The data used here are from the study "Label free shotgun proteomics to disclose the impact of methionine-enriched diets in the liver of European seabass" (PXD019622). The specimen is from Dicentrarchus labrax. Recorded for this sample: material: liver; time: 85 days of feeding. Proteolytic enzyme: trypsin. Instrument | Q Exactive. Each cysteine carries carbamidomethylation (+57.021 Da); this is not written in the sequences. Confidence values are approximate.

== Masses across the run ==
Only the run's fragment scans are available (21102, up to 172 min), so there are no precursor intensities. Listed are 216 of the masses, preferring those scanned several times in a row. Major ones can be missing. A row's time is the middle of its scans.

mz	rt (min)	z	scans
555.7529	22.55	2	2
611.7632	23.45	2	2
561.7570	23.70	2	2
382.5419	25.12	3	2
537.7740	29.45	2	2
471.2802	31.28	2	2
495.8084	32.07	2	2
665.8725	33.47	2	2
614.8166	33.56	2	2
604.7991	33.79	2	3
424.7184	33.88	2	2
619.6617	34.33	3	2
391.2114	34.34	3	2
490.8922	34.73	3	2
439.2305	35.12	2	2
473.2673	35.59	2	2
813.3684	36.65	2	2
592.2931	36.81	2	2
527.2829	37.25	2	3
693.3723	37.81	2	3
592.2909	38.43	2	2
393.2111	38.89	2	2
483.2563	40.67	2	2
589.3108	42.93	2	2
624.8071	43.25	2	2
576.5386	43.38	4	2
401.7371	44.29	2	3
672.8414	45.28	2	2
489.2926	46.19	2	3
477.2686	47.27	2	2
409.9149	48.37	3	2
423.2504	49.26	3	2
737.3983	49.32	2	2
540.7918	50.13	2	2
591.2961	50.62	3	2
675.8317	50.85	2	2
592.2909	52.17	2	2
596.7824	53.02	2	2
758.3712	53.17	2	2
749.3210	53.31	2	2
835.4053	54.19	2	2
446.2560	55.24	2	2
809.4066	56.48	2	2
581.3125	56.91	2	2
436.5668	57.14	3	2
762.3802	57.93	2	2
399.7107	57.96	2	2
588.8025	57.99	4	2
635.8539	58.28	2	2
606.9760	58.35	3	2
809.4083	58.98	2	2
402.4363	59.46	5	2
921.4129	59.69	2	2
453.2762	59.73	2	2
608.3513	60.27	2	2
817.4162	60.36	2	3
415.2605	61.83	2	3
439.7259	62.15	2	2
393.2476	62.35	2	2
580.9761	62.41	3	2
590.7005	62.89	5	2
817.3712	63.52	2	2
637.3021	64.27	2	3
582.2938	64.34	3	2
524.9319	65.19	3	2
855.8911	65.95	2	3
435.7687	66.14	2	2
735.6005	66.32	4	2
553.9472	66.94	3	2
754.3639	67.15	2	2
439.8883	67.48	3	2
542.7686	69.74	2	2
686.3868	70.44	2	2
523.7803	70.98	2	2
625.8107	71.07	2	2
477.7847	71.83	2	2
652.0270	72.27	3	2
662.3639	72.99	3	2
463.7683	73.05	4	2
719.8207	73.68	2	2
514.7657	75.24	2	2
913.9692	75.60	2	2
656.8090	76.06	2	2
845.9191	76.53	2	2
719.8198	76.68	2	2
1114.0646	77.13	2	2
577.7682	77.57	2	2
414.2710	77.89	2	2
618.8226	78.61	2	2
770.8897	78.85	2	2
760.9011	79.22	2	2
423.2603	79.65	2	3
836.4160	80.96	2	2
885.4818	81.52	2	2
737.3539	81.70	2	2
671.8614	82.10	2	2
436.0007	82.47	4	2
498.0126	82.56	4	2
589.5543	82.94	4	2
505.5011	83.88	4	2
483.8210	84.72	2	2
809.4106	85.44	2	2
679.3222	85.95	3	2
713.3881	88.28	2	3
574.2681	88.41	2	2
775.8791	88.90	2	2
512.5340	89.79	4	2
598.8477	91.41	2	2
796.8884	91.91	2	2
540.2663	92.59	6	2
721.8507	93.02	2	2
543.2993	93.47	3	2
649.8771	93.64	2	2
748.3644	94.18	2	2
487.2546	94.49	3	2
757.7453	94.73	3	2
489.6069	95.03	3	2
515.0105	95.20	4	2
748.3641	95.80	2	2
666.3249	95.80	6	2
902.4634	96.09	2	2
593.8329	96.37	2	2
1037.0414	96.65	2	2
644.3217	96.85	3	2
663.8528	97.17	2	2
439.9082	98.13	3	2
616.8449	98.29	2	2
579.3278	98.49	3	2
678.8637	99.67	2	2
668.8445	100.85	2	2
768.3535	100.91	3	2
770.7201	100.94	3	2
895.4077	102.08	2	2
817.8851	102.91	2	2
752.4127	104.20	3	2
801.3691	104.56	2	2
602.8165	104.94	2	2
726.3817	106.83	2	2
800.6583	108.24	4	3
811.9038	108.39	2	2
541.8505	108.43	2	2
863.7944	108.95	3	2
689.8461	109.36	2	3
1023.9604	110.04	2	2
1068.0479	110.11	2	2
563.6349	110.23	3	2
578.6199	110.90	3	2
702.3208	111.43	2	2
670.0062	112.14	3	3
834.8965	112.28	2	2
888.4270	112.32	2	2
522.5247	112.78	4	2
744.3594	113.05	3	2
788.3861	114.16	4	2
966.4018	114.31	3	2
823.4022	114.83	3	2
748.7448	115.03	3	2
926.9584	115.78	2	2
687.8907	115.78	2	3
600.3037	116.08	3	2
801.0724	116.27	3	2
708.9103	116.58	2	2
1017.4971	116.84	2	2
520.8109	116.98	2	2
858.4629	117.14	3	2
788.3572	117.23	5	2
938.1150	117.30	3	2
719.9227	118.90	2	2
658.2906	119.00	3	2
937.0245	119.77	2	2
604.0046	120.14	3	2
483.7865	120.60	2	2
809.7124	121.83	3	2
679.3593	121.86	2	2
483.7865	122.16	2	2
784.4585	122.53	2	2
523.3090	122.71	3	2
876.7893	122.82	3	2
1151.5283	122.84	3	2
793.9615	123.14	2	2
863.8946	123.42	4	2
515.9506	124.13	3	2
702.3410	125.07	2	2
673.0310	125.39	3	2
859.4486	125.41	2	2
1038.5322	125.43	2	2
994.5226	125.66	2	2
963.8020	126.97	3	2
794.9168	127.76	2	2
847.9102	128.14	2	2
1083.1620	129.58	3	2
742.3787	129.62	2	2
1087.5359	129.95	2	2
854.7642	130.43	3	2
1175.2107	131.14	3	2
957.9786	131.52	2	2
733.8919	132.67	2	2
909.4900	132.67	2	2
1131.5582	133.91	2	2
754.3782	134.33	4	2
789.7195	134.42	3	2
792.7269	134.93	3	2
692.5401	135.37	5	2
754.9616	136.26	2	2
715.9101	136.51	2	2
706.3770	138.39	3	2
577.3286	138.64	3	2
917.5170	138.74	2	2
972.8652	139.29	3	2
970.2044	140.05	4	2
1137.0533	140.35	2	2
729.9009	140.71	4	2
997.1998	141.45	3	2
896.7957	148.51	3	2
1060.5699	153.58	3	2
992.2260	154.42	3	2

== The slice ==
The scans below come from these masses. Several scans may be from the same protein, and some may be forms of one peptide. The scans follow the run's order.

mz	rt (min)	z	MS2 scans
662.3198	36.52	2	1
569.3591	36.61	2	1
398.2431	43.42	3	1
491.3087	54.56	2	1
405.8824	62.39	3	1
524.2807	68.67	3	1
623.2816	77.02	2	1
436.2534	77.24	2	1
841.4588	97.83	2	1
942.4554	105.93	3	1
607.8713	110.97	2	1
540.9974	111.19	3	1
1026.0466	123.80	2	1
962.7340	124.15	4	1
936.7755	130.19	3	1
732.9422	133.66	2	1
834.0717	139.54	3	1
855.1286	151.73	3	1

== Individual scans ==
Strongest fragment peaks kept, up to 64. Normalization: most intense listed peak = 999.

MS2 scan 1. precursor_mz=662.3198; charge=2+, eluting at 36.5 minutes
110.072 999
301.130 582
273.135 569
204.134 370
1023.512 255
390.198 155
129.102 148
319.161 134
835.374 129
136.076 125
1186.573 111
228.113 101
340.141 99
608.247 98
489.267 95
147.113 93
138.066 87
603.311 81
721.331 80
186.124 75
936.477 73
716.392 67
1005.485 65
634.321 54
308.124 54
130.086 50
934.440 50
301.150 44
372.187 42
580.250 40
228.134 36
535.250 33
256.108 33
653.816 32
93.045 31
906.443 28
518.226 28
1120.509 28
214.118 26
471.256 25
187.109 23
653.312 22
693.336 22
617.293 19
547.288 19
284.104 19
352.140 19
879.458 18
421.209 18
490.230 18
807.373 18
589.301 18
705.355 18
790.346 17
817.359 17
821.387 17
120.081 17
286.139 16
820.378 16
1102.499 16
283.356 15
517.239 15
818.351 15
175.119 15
Annotation: 147.11 is y1 +K, 204.13 is y2 +G, 319.16 is y3 +D, 390.20 is y4 +A, 489.27 is y5 +V, 603.31 is y6 +N, 716.39 is y7 +L, 879.46 is y8 +Y, 936.48 is y9 +G, 1023.51 is y10 +S, 1186.57 is y11 +Y, 301.13 is b2 +HY, 608.25 is b5 +SGY, 721.33 is b6 +L, 835.37 is b7 +N, 934.44 is b8 +V, 1005.49 is b9 +A, 1120.51 is b10 +D, 129.10 is y1-H2O, 130.09 is y1-NH3, 186.12 is y2-H2O, 187.11 is y2-NH3, 301.15 is y3-H2O, 372.19 is y4-H2O, 471.26 is y5-H2O, 817.36 is b7-H2O, 818.35 is b7-NH3, 1102.50 is b10-H2O, 273.14 is a2, 580.25 is a5, 693.34 is a6, 906.44 is a8, 653.31 is parent-H2O++, 214.12 is internal NV, 228.13 is internal LN, 286.14 is internal VAD, 308.12 is internal YSG, 421.21 is internal SGYL, 110.07 is Imm-H, 136.08 is Imm-Y, 653.82 is parent-H2O++ iso1
Leading candidate: HYSGYLNVADGK [0.99]
Protein: Carboxypeptidase (ctsa, A0A8C4GTB3)

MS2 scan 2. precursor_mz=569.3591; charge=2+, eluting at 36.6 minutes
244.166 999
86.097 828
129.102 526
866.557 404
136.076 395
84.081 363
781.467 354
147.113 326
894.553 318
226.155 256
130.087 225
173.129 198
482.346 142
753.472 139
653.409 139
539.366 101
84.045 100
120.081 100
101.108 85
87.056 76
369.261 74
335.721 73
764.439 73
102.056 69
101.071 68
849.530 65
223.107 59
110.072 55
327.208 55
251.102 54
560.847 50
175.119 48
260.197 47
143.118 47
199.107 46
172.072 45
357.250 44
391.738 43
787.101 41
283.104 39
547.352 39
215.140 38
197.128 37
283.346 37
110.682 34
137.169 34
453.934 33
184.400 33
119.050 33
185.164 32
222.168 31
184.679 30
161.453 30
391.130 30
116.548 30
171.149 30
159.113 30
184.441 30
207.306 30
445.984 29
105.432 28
Annotation: 147.11 is y1 +K, 244.17 is y2 +P, 357.25 is y3 +L, 369.26 is b3 +RVL, 482.35 is b4 +L, 539.37 is b5 +G, 653.41 is b6 +N, 327.21 is b6++, 781.47 is b7 +Q, 894.55 is b8 +L, 129.10 is y1-H2O, 130.09 is y1-NH3, 226.16 is y2-H2O, 764.44 is b7-NH3, 753.47 is a7, 866.56 is a8, 560.85 is parent-NH3++, 172.07 is internal GN, 84.05 is Imm-Q-NH3, 84.08 is Imm-K-NH3, 86.10 is Imm-L/I, 87.06 is Imm-N, 101.07 is Imm-Q, 101.11 is Imm-K
Leading candidate: RVLLGNQLPK [0.99]
Protein: Proteasome subunit beta (LOC127359917, A0A8P4G2U1)

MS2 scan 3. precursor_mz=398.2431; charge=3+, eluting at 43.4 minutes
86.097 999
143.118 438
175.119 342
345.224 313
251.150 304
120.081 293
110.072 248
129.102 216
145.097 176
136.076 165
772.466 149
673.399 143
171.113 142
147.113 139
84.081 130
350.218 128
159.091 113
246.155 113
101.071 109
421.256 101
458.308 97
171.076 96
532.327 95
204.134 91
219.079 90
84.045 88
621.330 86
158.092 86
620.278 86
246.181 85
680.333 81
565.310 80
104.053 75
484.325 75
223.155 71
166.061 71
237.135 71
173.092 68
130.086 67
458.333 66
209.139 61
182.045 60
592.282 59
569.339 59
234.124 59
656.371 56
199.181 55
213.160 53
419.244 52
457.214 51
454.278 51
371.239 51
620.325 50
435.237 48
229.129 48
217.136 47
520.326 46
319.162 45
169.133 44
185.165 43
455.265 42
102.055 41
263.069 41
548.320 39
Annotation: 175.12 is y1 +R, 246.16 is y2 +A, 345.22 is y3 +V, 458.31 is y4 +I, 673.40 is y6 +SQ, 772.47 is y7 +V, 455.27 is y8++ +H, 171.11 is b2 +AV, 421.26 is b4 +LH, 520.33 is b5 +V, 158.09 is y1-NH3, 229.13 is y2-NH3, 569.34 is y5-NH3, 656.37 is y6-NH3, 143.12 is a2, 185.17 is internal VL-CO, 209.14 is internal HV-CO, 213.16 is internal VL, 223.16 is internal LH-CO, 237.14 is internal HV, 251.15 is internal LH, 350.22 is internal VLH, 84.05 is Imm-Q-NH3, 86.10 is Imm-L/I, 101.07 is Imm-Q, 110.07 is Imm-H
Leading candidate: AVLHVSQIVAR [0.99]
Protein: Dicarbonyl/L-xylulose reductase (A0A8C4HM25)

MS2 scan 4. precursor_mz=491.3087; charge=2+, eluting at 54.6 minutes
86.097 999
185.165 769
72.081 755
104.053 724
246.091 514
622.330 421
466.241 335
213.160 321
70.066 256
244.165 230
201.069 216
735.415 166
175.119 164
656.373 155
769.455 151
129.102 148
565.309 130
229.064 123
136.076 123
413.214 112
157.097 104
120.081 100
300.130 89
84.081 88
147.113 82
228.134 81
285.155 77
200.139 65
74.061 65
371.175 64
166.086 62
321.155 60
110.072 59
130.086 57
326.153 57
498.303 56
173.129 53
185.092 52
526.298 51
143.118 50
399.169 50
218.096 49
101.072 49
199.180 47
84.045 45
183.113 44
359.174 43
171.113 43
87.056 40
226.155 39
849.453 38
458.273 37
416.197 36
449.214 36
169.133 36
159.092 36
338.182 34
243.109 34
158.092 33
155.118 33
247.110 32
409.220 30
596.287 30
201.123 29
Compared with scan 2, this peptide measures about 156.10 Da lighter. Recurring here: that scan's y1 and y2. Moved by the same mass: scan 2's b3 to 213.16 (b2 here).
Annotation: 147.11 is y1 +K, 244.17 is y2 +P, 656.37 is y6, 769.46 is y7 +L, 213.16 is b2 +VL, 129.10 is y1-H2O, 130.09 is y1-NH3, 226.16 is y2-H2O, 185.17 is a2, 143.12 is internal LG-CO, 171.11 is internal LG, 243.11 is internal NQ, 285.16 is internal LGN, 300.13 is internal GNQ, 413.21 is internal LGNQ, 70.07 is Imm-P, 72.08 is Imm-V, 84.05 is Imm-Q-NH3, 84.08 is Imm-K-NH3, 86.10 is Imm-L/I, 87.06 is Imm-N, 101.07 is Imm-Q
Leading candidate: VLLGNQLPK [0.99]
Protein: Proteasome subunit beta (LOC127359917, A0A8P4G2U1)
Likely co-fragmented peptide: MNLGVGAYR (2+), giving 175.12 is y1, 246.09 is b2, 338.18 is y2, 359.17 is b3, 409.22 is y3, 416.20 is b4, 466.24 is y4, 565.31 is y5, 622.33 is y6, 735.42 is y7, 849.45 is y8

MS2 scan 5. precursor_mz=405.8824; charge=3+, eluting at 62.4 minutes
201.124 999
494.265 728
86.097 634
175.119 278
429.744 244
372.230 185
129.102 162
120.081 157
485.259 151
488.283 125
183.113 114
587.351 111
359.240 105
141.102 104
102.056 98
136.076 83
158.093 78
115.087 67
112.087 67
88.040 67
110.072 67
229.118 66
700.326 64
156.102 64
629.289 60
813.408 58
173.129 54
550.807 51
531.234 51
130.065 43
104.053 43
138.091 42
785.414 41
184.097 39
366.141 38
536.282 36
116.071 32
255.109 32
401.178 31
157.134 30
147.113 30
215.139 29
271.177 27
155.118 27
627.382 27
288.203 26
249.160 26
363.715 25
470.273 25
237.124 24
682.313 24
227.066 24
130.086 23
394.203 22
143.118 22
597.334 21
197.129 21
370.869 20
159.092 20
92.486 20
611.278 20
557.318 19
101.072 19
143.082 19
Annotation: 175.12 is y1 +R, 288.20 is y2 +L, 359.24 is y3 +A, 488.28 is y4 +E, 587.35 is y5 +V, 372.23 is y6++ +R, 429.74 is y7++ +D, 494.27 is y8++ +E, 550.81 is y9++ +L, 229.12 is b2 +DL, 629.29 is b5 +EDR, 158.09 is y1-NH3, 271.18 is y2-NH3, 470.27 is y4-H2O, 363.72 is y6-NH3++, 485.26 is y8-H2O++, 611.28 is b5-H2O, 88.04 is a1, 201.12 is a2, 401.18 is internal EDR, 86.10 is Imm-L/I, 102.06 is Imm-E, 112.09 is Imm-R-NH3
Leading candidate: DLEDRVEALR [0.99]
Protein: Glucosidase 2 subunit beta (prkcsh, A0A8P4GI38)

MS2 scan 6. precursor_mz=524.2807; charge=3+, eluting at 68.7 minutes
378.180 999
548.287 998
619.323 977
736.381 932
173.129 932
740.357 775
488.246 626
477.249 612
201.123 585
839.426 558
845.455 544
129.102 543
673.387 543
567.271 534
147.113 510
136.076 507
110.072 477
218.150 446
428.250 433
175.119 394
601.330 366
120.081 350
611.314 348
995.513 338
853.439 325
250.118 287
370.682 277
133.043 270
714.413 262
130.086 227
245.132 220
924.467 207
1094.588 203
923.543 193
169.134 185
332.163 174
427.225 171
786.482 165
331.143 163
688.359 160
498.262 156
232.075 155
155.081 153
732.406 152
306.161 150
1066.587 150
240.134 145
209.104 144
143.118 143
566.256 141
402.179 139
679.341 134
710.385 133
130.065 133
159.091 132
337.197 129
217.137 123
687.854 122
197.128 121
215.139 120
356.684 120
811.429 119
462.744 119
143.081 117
Annotation: 147.11 is y1 +K, 218.15 is y2 +A, 378.18 is y3 +C, 477.25 is y4 +V, 548.29 is y5 +A, 619.32 is y6 +A, 732.41 is y7 +L, 687.85 is y12++, 736.38 is y13++ +P, 197.13 is b2 +VP, 710.39 is b6, 839.43 is b7 +E, 1094.59 is b10 +LAA, 129.10 is y1-H2O, 130.09 is y1-NH3, 201.12 is y2-NH3, 679.34 is y12-NH3++, 169.13 is a2, 811.43 is a7, 1066.59 is a10, 331.14 is internal AVC, 402.18 is internal AAVC, 611.31 is internal PDRLE, 740.36 is internal PDRLEE, 133.04 is Imm-C(cam), 688.36 is y12++ iso1
Leading candidate: VPDRLEELAAVCAK [0.99]
Protein: O-phosphoseryl-tRNA(Sec) selenium transferase (A0A8C4I2X3)

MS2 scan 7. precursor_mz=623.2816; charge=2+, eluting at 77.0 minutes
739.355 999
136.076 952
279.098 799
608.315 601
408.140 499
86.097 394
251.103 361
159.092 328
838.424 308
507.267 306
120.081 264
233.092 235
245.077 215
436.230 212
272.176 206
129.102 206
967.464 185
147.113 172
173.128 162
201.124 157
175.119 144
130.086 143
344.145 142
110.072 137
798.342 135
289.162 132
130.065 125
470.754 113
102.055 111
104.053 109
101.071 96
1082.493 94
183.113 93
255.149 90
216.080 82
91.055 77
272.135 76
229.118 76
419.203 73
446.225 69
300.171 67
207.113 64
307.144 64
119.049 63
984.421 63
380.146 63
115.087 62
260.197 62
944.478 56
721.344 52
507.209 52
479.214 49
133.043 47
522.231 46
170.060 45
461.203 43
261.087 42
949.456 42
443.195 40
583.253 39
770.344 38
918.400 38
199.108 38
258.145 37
Annotation: 175.12 is y1 +R, 289.16 is y3 +GG, 436.23 is y4 +F, 507.27 is y5 +A, 608.32 is y6 +T, 739.36 is y7 +M, 838.42 is y8 +V, 967.46 is y9 +E, 1082.49 is y10 +D, 279.10 is b2 +YD, 408.14 is b3 +E, 507.21 is b4 +V, 272.14 is y3-NH3, 419.20 is y4-NH3, 721.34 is y7-H2O, 949.46 is y9-H2O, 261.09 is b2-H2O, 251.10 is a2, 380.15 is a3, 479.21 is a4, 201.12 is internal EV-CO, 229.12 is internal EV, 245.08 is internal DE, 344.15 is internal DEV, 461.20 is internal EVMT, 102.06 is Imm-E, 104.05 is Imm-M, 120.08 is Imm-F, 136.08 is Imm-Y
Leading candidate: YDEVMTAFGGR [0.99]
Protein: 2-hydroxyacyl-CoA lyase 1 (hacl1, A0A8C4H9B8)

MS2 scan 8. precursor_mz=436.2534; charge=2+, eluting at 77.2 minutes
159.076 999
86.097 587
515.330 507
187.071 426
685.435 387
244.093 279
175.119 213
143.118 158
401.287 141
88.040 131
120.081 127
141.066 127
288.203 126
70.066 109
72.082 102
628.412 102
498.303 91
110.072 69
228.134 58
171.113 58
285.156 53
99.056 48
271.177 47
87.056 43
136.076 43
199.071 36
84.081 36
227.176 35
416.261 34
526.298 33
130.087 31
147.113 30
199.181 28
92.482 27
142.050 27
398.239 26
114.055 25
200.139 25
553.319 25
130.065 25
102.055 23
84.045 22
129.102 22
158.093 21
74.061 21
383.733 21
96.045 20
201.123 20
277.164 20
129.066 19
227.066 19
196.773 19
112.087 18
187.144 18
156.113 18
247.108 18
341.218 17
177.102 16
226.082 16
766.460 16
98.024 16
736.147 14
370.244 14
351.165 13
Annotation: 175.12 is y1 +R, 288.20 is y2 +L, 401.29 is y3 +L, 515.33 is y4 +N, 628.41 is y5 +L, 685.44 is y6 +G, 187.07 is b2 +DA, 244.09 is b3 +G, 158.09 is y1-NH3, 271.18 is y2-NH3, 498.30 is y4-NH3, 226.08 is b3-H2O, 88.04 is a1, 159.08 is a2, 129.07 is internal AG, 143.12 is internal GL-CO, 171.11 is internal GL, 199.18 is internal LL-CO, 200.14 is internal LN-CO, 227.18 is internal LL, 228.13 is internal LN, 285.16 is internal GLN, 341.22 is internal LNL, 398.24 is internal GLNL, 86.10 is Imm-L/I, 87.06 is Imm-N, 112.09 is Imm-R-NH3
Leading candidate: DAGLNLLR [0.99]
Protein: Vitellogenin domain-containing protein (apobb.1, A0A8C4GX89)

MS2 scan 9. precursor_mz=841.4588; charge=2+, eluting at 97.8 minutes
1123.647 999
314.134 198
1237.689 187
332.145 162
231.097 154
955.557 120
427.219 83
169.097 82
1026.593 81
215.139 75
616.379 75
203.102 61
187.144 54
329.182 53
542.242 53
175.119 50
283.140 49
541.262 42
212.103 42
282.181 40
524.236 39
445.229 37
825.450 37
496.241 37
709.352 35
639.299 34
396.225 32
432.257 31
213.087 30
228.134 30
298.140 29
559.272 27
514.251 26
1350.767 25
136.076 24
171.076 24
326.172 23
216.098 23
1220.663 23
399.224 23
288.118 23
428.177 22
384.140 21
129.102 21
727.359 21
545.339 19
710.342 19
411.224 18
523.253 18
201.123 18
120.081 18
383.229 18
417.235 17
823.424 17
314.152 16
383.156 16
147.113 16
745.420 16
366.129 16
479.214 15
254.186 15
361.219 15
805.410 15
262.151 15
Annotation: 175.12 is y1 +R, 262.15 is y2 +S, 361.22 is y3 +V, 432.26 is y4 +A, 545.34 is y5 +L, 616.38 is y6 +A, 745.42 is y7 +E, 955.56 is y9 +IP, 1026.59 is y10 +A, 1123.65 is y11 +P, 1237.69 is y12 +N, 1350.77 is y13 +L, 231.10 is b2 +TE, 332.15 is b3 +T, 445.23 is b4 +L, 559.27 is b5 +N, 727.36 is b7 +PA, 825.45 is y8-NH3, 1220.66 is y12-NH3, 213.09 is b2-H2O, 314.13 is b3-H2O, 427.22 is b4-H2O, 541.26 is b5-H2O, 542.24 is b5-NH3, 639.30 is b6-NH3, 709.35 is b7-H2O, 710.34 is b7-NH3, 823.42 is b8-NH3, 203.10 is a2, 417.24 is a4, 169.10 is internal PA, 187.14 is internal TL-CO, 212.10 is internal NP, 215.14 is internal TL, 228.13 is internal LN, 282.18 is internal PAI, 283.14 is internal NPA, 298.14 is internal PEA, 329.18 is internal TLN, 396.23 is internal LNPA, 411.22 is internal AIPE
Leading candidate: TETLNPAIPEALAVSR [0.99]
Protein: Vitellogenin domain-containing protein (apobb.1, A0A8C4GX89)

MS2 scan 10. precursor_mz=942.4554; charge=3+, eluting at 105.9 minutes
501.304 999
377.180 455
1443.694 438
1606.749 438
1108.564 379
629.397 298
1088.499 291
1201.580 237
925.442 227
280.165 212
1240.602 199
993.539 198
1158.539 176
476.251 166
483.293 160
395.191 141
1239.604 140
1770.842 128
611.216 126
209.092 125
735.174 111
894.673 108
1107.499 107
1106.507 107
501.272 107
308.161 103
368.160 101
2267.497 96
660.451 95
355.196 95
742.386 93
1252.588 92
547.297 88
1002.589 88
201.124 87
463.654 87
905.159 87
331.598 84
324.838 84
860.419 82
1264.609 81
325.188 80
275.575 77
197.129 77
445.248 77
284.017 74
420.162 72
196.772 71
Annotation: 501.30 is y5, 629.40 is y6 +K, 993.54 is y9 +SNY, 1108.56 is y10 +D, 1239.60 is y11 +M, 1443.69 is y13 +GF, 1606.75 is y14 +Y, 860.42 is y15++ +I, 325.19 is b3 +QPV, 1106.51 is b12, 483.29 is y5-H2O, 445.25 is y8-NH3++, 209.09 is b2-NH3, 308.16 is b3-NH3, 395.19 is b4-NH3, 925.44 is b11-H2O, 1088.50 is b12-H2O, 1201.58 is b13-H2O, 197.13 is internal PV, 201.12 is internal LS, 355.20 is internal PGLS, 368.16 is internal YGF, 1240.60 is y11 iso1
Leading candidate: QPVSVGGSGSSYIYGFMDSNYKPGLSK [0.90]
Protein: Proteasome subunit beta (LOC127359917, A0A8P4G2U1)

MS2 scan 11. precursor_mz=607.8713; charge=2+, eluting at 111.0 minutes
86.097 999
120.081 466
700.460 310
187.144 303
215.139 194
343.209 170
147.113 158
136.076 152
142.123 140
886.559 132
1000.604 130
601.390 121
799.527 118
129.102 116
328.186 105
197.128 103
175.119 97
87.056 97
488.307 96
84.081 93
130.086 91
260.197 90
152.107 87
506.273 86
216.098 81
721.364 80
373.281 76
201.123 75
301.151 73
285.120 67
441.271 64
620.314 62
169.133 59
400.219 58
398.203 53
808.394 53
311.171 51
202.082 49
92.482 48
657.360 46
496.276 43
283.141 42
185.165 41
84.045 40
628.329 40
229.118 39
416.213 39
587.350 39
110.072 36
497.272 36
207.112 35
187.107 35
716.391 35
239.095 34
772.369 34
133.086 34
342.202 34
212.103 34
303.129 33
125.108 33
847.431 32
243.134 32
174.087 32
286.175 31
Annotation: 147.11 is y1 +K, 260.20 is y2 +L, 373.28 is y3 +I, 488.31 is y4 +D, 601.39 is y5 +L, 700.46 is y6 +V, 799.53 is y7 +V, 886.56 is y8 +S, 1000.60 is y9 +N, 215.14 is b2 +LT, 416.21 is b4 +NS, 129.10 is y1-H2O, 130.09 is y1-NH3, 197.13 is b2-H2O, 311.17 is b3-H2O, 398.20 is b4-H2O, 497.27 is b5-H2O, 187.14 is a2, 174.09 is internal NS-CO, 187.11 is internal SV, 201.12 is internal LD-CO, 202.08 is internal NS, 216.10 is internal TN, 229.12 is internal LD, 283.14 is internal NSV-H2O, 285.12 is internal TNS-H2O, 286.18 is internal SVV, 301.15 is internal NSV, 303.13 is internal TNS, 328.19 is internal VLD, 342.20 is internal LDI, 400.22 is internal NSVV, 441.27 is internal VLDI, 84.08 is Imm-K-NH3, 86.10 is Imm-L/I, 87.06 is Imm-N
Leading candidate: LTNSVVLDILK [0.99]
Protein: O-phosphoseryl-tRNA(Sec) selenium transferase (A0A8C4I2X3)

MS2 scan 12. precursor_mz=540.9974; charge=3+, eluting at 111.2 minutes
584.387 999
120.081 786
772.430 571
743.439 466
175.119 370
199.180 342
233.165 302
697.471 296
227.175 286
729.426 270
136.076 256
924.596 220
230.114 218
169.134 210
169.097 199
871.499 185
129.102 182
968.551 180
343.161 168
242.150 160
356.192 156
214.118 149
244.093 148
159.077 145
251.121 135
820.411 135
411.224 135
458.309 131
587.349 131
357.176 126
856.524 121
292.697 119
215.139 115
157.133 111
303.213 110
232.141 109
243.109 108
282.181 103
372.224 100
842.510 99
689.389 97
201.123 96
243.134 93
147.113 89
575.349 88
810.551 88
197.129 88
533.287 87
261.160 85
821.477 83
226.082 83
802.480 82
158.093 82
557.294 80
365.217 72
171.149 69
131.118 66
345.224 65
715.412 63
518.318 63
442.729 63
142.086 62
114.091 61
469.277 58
Annotation: 175.12 is y1 +R, 303.21 is y2 +K, 584.39 is y5 +PAL, 292.70 is y5++, 697.47 is y6 +L, 810.55 is y7 +I, 924.60 is y8 +N, 214.12 is b2 +VN, 343.16 is b3 +E, 158.09 is y1-NH3, 518.32 is y9-NH3++, 282.18 is internal LPA, 356.19 is internal LQN, 357.18 is internal NEI, 469.28 is internal ILQN
Leading candidate: VNEILQNILPALKR [0.99]
Protein: Vitellogenin domain-containing protein (apobb.1, A0A8C4GX89)

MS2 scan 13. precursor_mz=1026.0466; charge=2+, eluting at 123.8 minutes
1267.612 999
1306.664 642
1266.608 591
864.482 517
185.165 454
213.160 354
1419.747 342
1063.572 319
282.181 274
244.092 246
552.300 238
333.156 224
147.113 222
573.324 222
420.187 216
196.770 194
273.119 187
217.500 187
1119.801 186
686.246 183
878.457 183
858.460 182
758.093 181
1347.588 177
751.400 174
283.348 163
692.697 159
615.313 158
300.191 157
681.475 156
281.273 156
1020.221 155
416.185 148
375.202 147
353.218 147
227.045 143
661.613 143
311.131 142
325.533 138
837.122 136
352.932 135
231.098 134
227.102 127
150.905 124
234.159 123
Annotation: 147.11 is y1 +K, 552.30 is y4 +ELY, 751.40 is y6 +QA, 864.48 is y7 +L, 1063.57 is y9 +AQ, 1306.66 is y11 +NE, 1419.75 is y12 +I, 213.16 is b2 +VL, 300.19 is b3 +S, 282.18 is b3-H2O, 353.22 is b4-H2O, 615.31 is b6-NH3, 185.17 is a2, 273.12 is internal SAN, 333.16 is internal ANF, 375.20 is internal NFI, 420.19 is internal SANF
Leading candidate: VLSANFINEAQLQAELYK [0.99]
Protein: Vitellogenin domain-containing protein (apobb.1, A0A8C4GX89)

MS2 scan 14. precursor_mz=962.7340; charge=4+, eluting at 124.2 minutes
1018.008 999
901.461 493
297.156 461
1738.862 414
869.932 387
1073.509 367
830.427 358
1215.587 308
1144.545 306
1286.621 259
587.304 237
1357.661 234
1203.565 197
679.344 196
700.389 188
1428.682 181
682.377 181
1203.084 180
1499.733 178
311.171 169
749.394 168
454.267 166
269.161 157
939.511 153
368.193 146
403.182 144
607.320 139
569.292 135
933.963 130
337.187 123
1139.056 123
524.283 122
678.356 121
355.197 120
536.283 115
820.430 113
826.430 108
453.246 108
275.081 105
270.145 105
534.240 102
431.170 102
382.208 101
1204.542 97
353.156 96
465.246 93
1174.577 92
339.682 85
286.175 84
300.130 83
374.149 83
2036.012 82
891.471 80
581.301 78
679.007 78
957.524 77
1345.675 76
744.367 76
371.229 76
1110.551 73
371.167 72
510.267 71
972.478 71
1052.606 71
Annotation: nothing assigned
Leading candidate: no peptide assigned

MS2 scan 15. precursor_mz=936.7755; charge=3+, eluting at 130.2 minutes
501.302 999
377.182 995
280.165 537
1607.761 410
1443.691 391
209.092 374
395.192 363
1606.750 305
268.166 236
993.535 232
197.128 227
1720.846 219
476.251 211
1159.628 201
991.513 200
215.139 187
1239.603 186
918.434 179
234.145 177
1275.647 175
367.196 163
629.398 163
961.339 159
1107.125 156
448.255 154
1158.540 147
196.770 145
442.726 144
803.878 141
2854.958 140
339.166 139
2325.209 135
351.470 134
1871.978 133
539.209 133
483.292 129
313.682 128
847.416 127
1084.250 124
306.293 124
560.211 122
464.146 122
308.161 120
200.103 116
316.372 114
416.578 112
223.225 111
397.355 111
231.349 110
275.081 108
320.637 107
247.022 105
Against scan 10, this peptide measures about 17.04 Da lighter. Shared peaks include scan 10's y5, y6, y9, y11, y13 and y14.
Annotation: 234.15 is y2 +SK, 501.30 is y5 +PGL, 629.40 is y6 +K, 993.54 is y9 +SNY, 1239.60 is y11 +MD, 1443.69 is y13 +GF, 1606.75 is y14 +Y, 803.88 is y14++, 209.09 is b2 +[Gln->pyro-Glu]-QP, 308.16 is b3 +V, 395.19 is b4 +S, 483.29 is y5-H2O, 377.18 is b4-H2O, 476.25 is b5-H2O, 280.17 is a3, 367.20 is a4, 197.13 is internal PV, 268.17 is internal PGL, 1607.76 is y14 iso1
Leading candidate: [Gln->pyro-Glu]-QPVSVGGSGSSYIYGFMDSNYKPGLSK [0.90]
Protein: Proteasome subunit beta (LOC127359917, A0A8P4G2U1)

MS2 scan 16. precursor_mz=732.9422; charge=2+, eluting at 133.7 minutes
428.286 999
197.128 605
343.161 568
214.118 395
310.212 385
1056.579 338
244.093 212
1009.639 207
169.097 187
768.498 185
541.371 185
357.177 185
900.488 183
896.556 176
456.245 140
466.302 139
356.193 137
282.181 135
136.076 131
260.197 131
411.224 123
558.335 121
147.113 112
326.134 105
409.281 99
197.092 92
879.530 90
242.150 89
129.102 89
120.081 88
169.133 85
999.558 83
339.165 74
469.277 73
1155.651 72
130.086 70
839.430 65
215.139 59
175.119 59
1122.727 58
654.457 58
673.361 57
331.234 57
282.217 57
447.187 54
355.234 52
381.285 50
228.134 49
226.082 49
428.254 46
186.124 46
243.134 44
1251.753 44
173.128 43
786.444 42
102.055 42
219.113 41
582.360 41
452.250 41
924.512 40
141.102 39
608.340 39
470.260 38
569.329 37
Relative to scan 12, this peptide measures about 156.10 Da lighter. The peaks in common include scan 12's b2 and b3. Moved by the same mass: scan 12's y2 to 147.11 (y1 here), y5 to 428.29 (y4 here), y6 to 541.37 (y5 here), y7 to 654.46 (y6 here), y8 to 768.50 (y7 here).
Annotation: 147.11 is y1 +K, 260.20 is y2 +L, 331.23 is y3 +A, 428.29 is y4 +P, 541.37 is y5 +L, 654.46 is y6 +I, 768.50 is y7 +N, 896.56 is y8 +Q, 1009.64 is y9 +L, 1122.73 is y10 +I, 214.12 is b2 +VN, 343.16 is b3 +E, 456.25 is b4 +I, 569.33 is b5 +L, 924.51 is b8 +QNI, 129.10 is y1-H2O, 130.09 is y1-NH3, 879.53 is y8-NH3, 197.09 is b2-NH3, 326.13 is b3-NH3, 186.12 is a2, 141.10 is internal PA-CO, 169.10 is internal PA, 215.14 is internal EI-CO, 226.08 is internal NE-H2O, 228.13 is internal NI, 242.15 is internal LQ, 243.13 is internal EI, 244.09 is internal NE, 282.18 is internal LPA, 339.17 is internal NEI-H2O, 355.23 is internal ILQ, 356.19 is internal LQN, 357.18 is internal NEI, 469.28 is internal ILQN, 470.26 is internal NEIL, 102.06 is Imm-E
Leading candidate: VNEILQNILPALK [0.99]
Protein: Vitellogenin domain-containing protein (apobb.1, A0A8C4GX89)

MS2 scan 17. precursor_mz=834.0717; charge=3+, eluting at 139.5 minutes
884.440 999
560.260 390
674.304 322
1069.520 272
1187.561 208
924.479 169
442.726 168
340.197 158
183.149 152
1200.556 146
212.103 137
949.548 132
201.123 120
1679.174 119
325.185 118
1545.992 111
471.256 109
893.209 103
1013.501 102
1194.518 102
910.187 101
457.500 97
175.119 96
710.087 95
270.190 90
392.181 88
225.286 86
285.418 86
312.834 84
Annotation: 175.12 is y1 +R, 560.26 is y4 +PQC, 674.30 is y5 +N, 884.44 is y7 +PI, 442.73 is y7++, 1069.52 is y9 +GQ, 1200.56 is y10 +M, 1187.56 is b11, 212.10 is internal PN, 325.19 is internal PIN, 392.18 is internal DYL
Leading candidate: GPNVLAEDYLDIMGQPINPQCR [0.90]
Protein: Vacuolar proton pump subunit B (atp6v1ba, A0A8C4F1U3)

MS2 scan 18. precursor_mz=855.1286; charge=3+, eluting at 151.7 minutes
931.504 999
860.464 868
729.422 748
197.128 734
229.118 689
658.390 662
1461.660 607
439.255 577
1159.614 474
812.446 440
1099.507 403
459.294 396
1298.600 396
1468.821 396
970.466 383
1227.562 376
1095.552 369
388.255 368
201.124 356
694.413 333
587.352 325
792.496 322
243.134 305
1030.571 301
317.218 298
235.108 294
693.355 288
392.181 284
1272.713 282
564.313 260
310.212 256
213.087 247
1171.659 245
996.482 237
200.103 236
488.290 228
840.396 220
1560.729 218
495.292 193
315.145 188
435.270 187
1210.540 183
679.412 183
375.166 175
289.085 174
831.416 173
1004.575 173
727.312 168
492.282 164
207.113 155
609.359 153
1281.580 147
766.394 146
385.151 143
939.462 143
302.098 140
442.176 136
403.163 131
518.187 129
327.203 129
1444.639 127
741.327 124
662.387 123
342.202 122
Annotation: 317.22 is y3 +GIK, 388.26 is y4 +A, 459.29 is y5 +A, 587.35 is y6 +Q, 658.39 is y7 +A, 729.42 is y8 +A, 860.46 is y9 +M, 931.50 is y10 +A, 1030.57 is y11 +V, 1159.61 is y12 +E, 1468.82 is y15 +PVI, 229.12 is b2 +VE, 392.18 is b3 +Y, 727.31 is b6 +MFG, 840.40 is b7 +I, 939.46 is b8 +V, 996.48 is b9 +G, 1095.55 is b10 +V, 201.12 is a2, 197.13 is internal VP, 200.10 is internal AQ, 243.13 is internal IE, 310.21 is internal PVI, 327.20 is internal GIVG, 342.20 is internal VIE, 439.26 is internal PVIE, 442.18 is internal YMF, 609.36 is internal PVIEVA
Leading candidate: VEYMFGIVGVPVIEVAMAAQAAGIK [0.99]
Protein: 2-hydroxyacyl-CoA lyase 1 (hacl1, A0A8C4H9B8)

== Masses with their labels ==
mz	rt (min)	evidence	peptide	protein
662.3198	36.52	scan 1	HYSGYLNVADGK	ctsa
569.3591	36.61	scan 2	RVLLGNQLPK	Proteasome subunit beta (A0A8P4G2U1)
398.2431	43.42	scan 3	AVLHVSQIVAR	Dicarbonyl/L-xylulose reductase (A0A8C4HM25)
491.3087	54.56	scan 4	VLLGNQLPK	Proteasome subunit beta (A0A8P4G2U1)
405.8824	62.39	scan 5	DLEDRVEALR	prkcsh
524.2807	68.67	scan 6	VPDRLEELAAVCAK	O-phosphoseryl-tRNA(Sec) selenium transferase (A0A8C4I2X3)
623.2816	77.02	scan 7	YDEVMTAFGGR	hacl1
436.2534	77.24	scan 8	DAGLNLLR	apobb.1
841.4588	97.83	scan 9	TETLNPAIPEALAVSR	apobb.1
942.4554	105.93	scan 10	QPVSVGGSGSSYIYGFMDSNYKPGLSK	Proteasome subunit beta (A0A8P4G2U1)
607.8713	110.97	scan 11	LTNSVVLDILK	O-phosphoseryl-tRNA(Sec) selenium transferase (A0A8C4I2X3)
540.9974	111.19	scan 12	VNEILQNILPALKR	apobb.1
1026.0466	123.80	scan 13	VLSANFINEAQLQAELYK	apobb.1
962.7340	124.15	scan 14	unassigned	-
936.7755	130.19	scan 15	[Gln->pyro-Glu]-QPVSVGGSGSSYIYGFMDSNYKPGLSK	Proteasome subunit beta (A0A8P4G2U1)
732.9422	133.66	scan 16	VNEILQNILPALK	apobb.1
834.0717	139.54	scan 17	GPNVLAEDYLDIMGQPINPQCR	atp6v1ba
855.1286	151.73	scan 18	VEYMFGIVGVPVIEVAMAAQAAGIK	hacl1

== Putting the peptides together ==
- Scans 2, 4, 10 and 15: 3 peptides of Proteasome subunit beta (LOC127359917, A0A8P4G2U1). These scans cover residues 165-191 and 262-271 of its 275 residues.
- Scans 6 and 11: 2 peptides of O-phosphoseryl-tRNA(Sec) selenium transferase (A0A8C4I2X3). These scans cover residues 117-127 and 231-244 of its 489 residues.
- Scans 7 and 18: 2 peptides of 2-hydroxyacyl-CoA lyase 1 (hacl1, A0A8C4H9B8). These scans cover residues 19-43 and 508-518 of its 568 residues.
- Scans 8, 9, 12, 13 and 16: 5 peptides of Vitellogenin domain-containing protein (apobb.1, A0A8C4GX89). These scans cover residues 308-315, 344-359, 699-712 and 1697-1714 of its 3807 residues.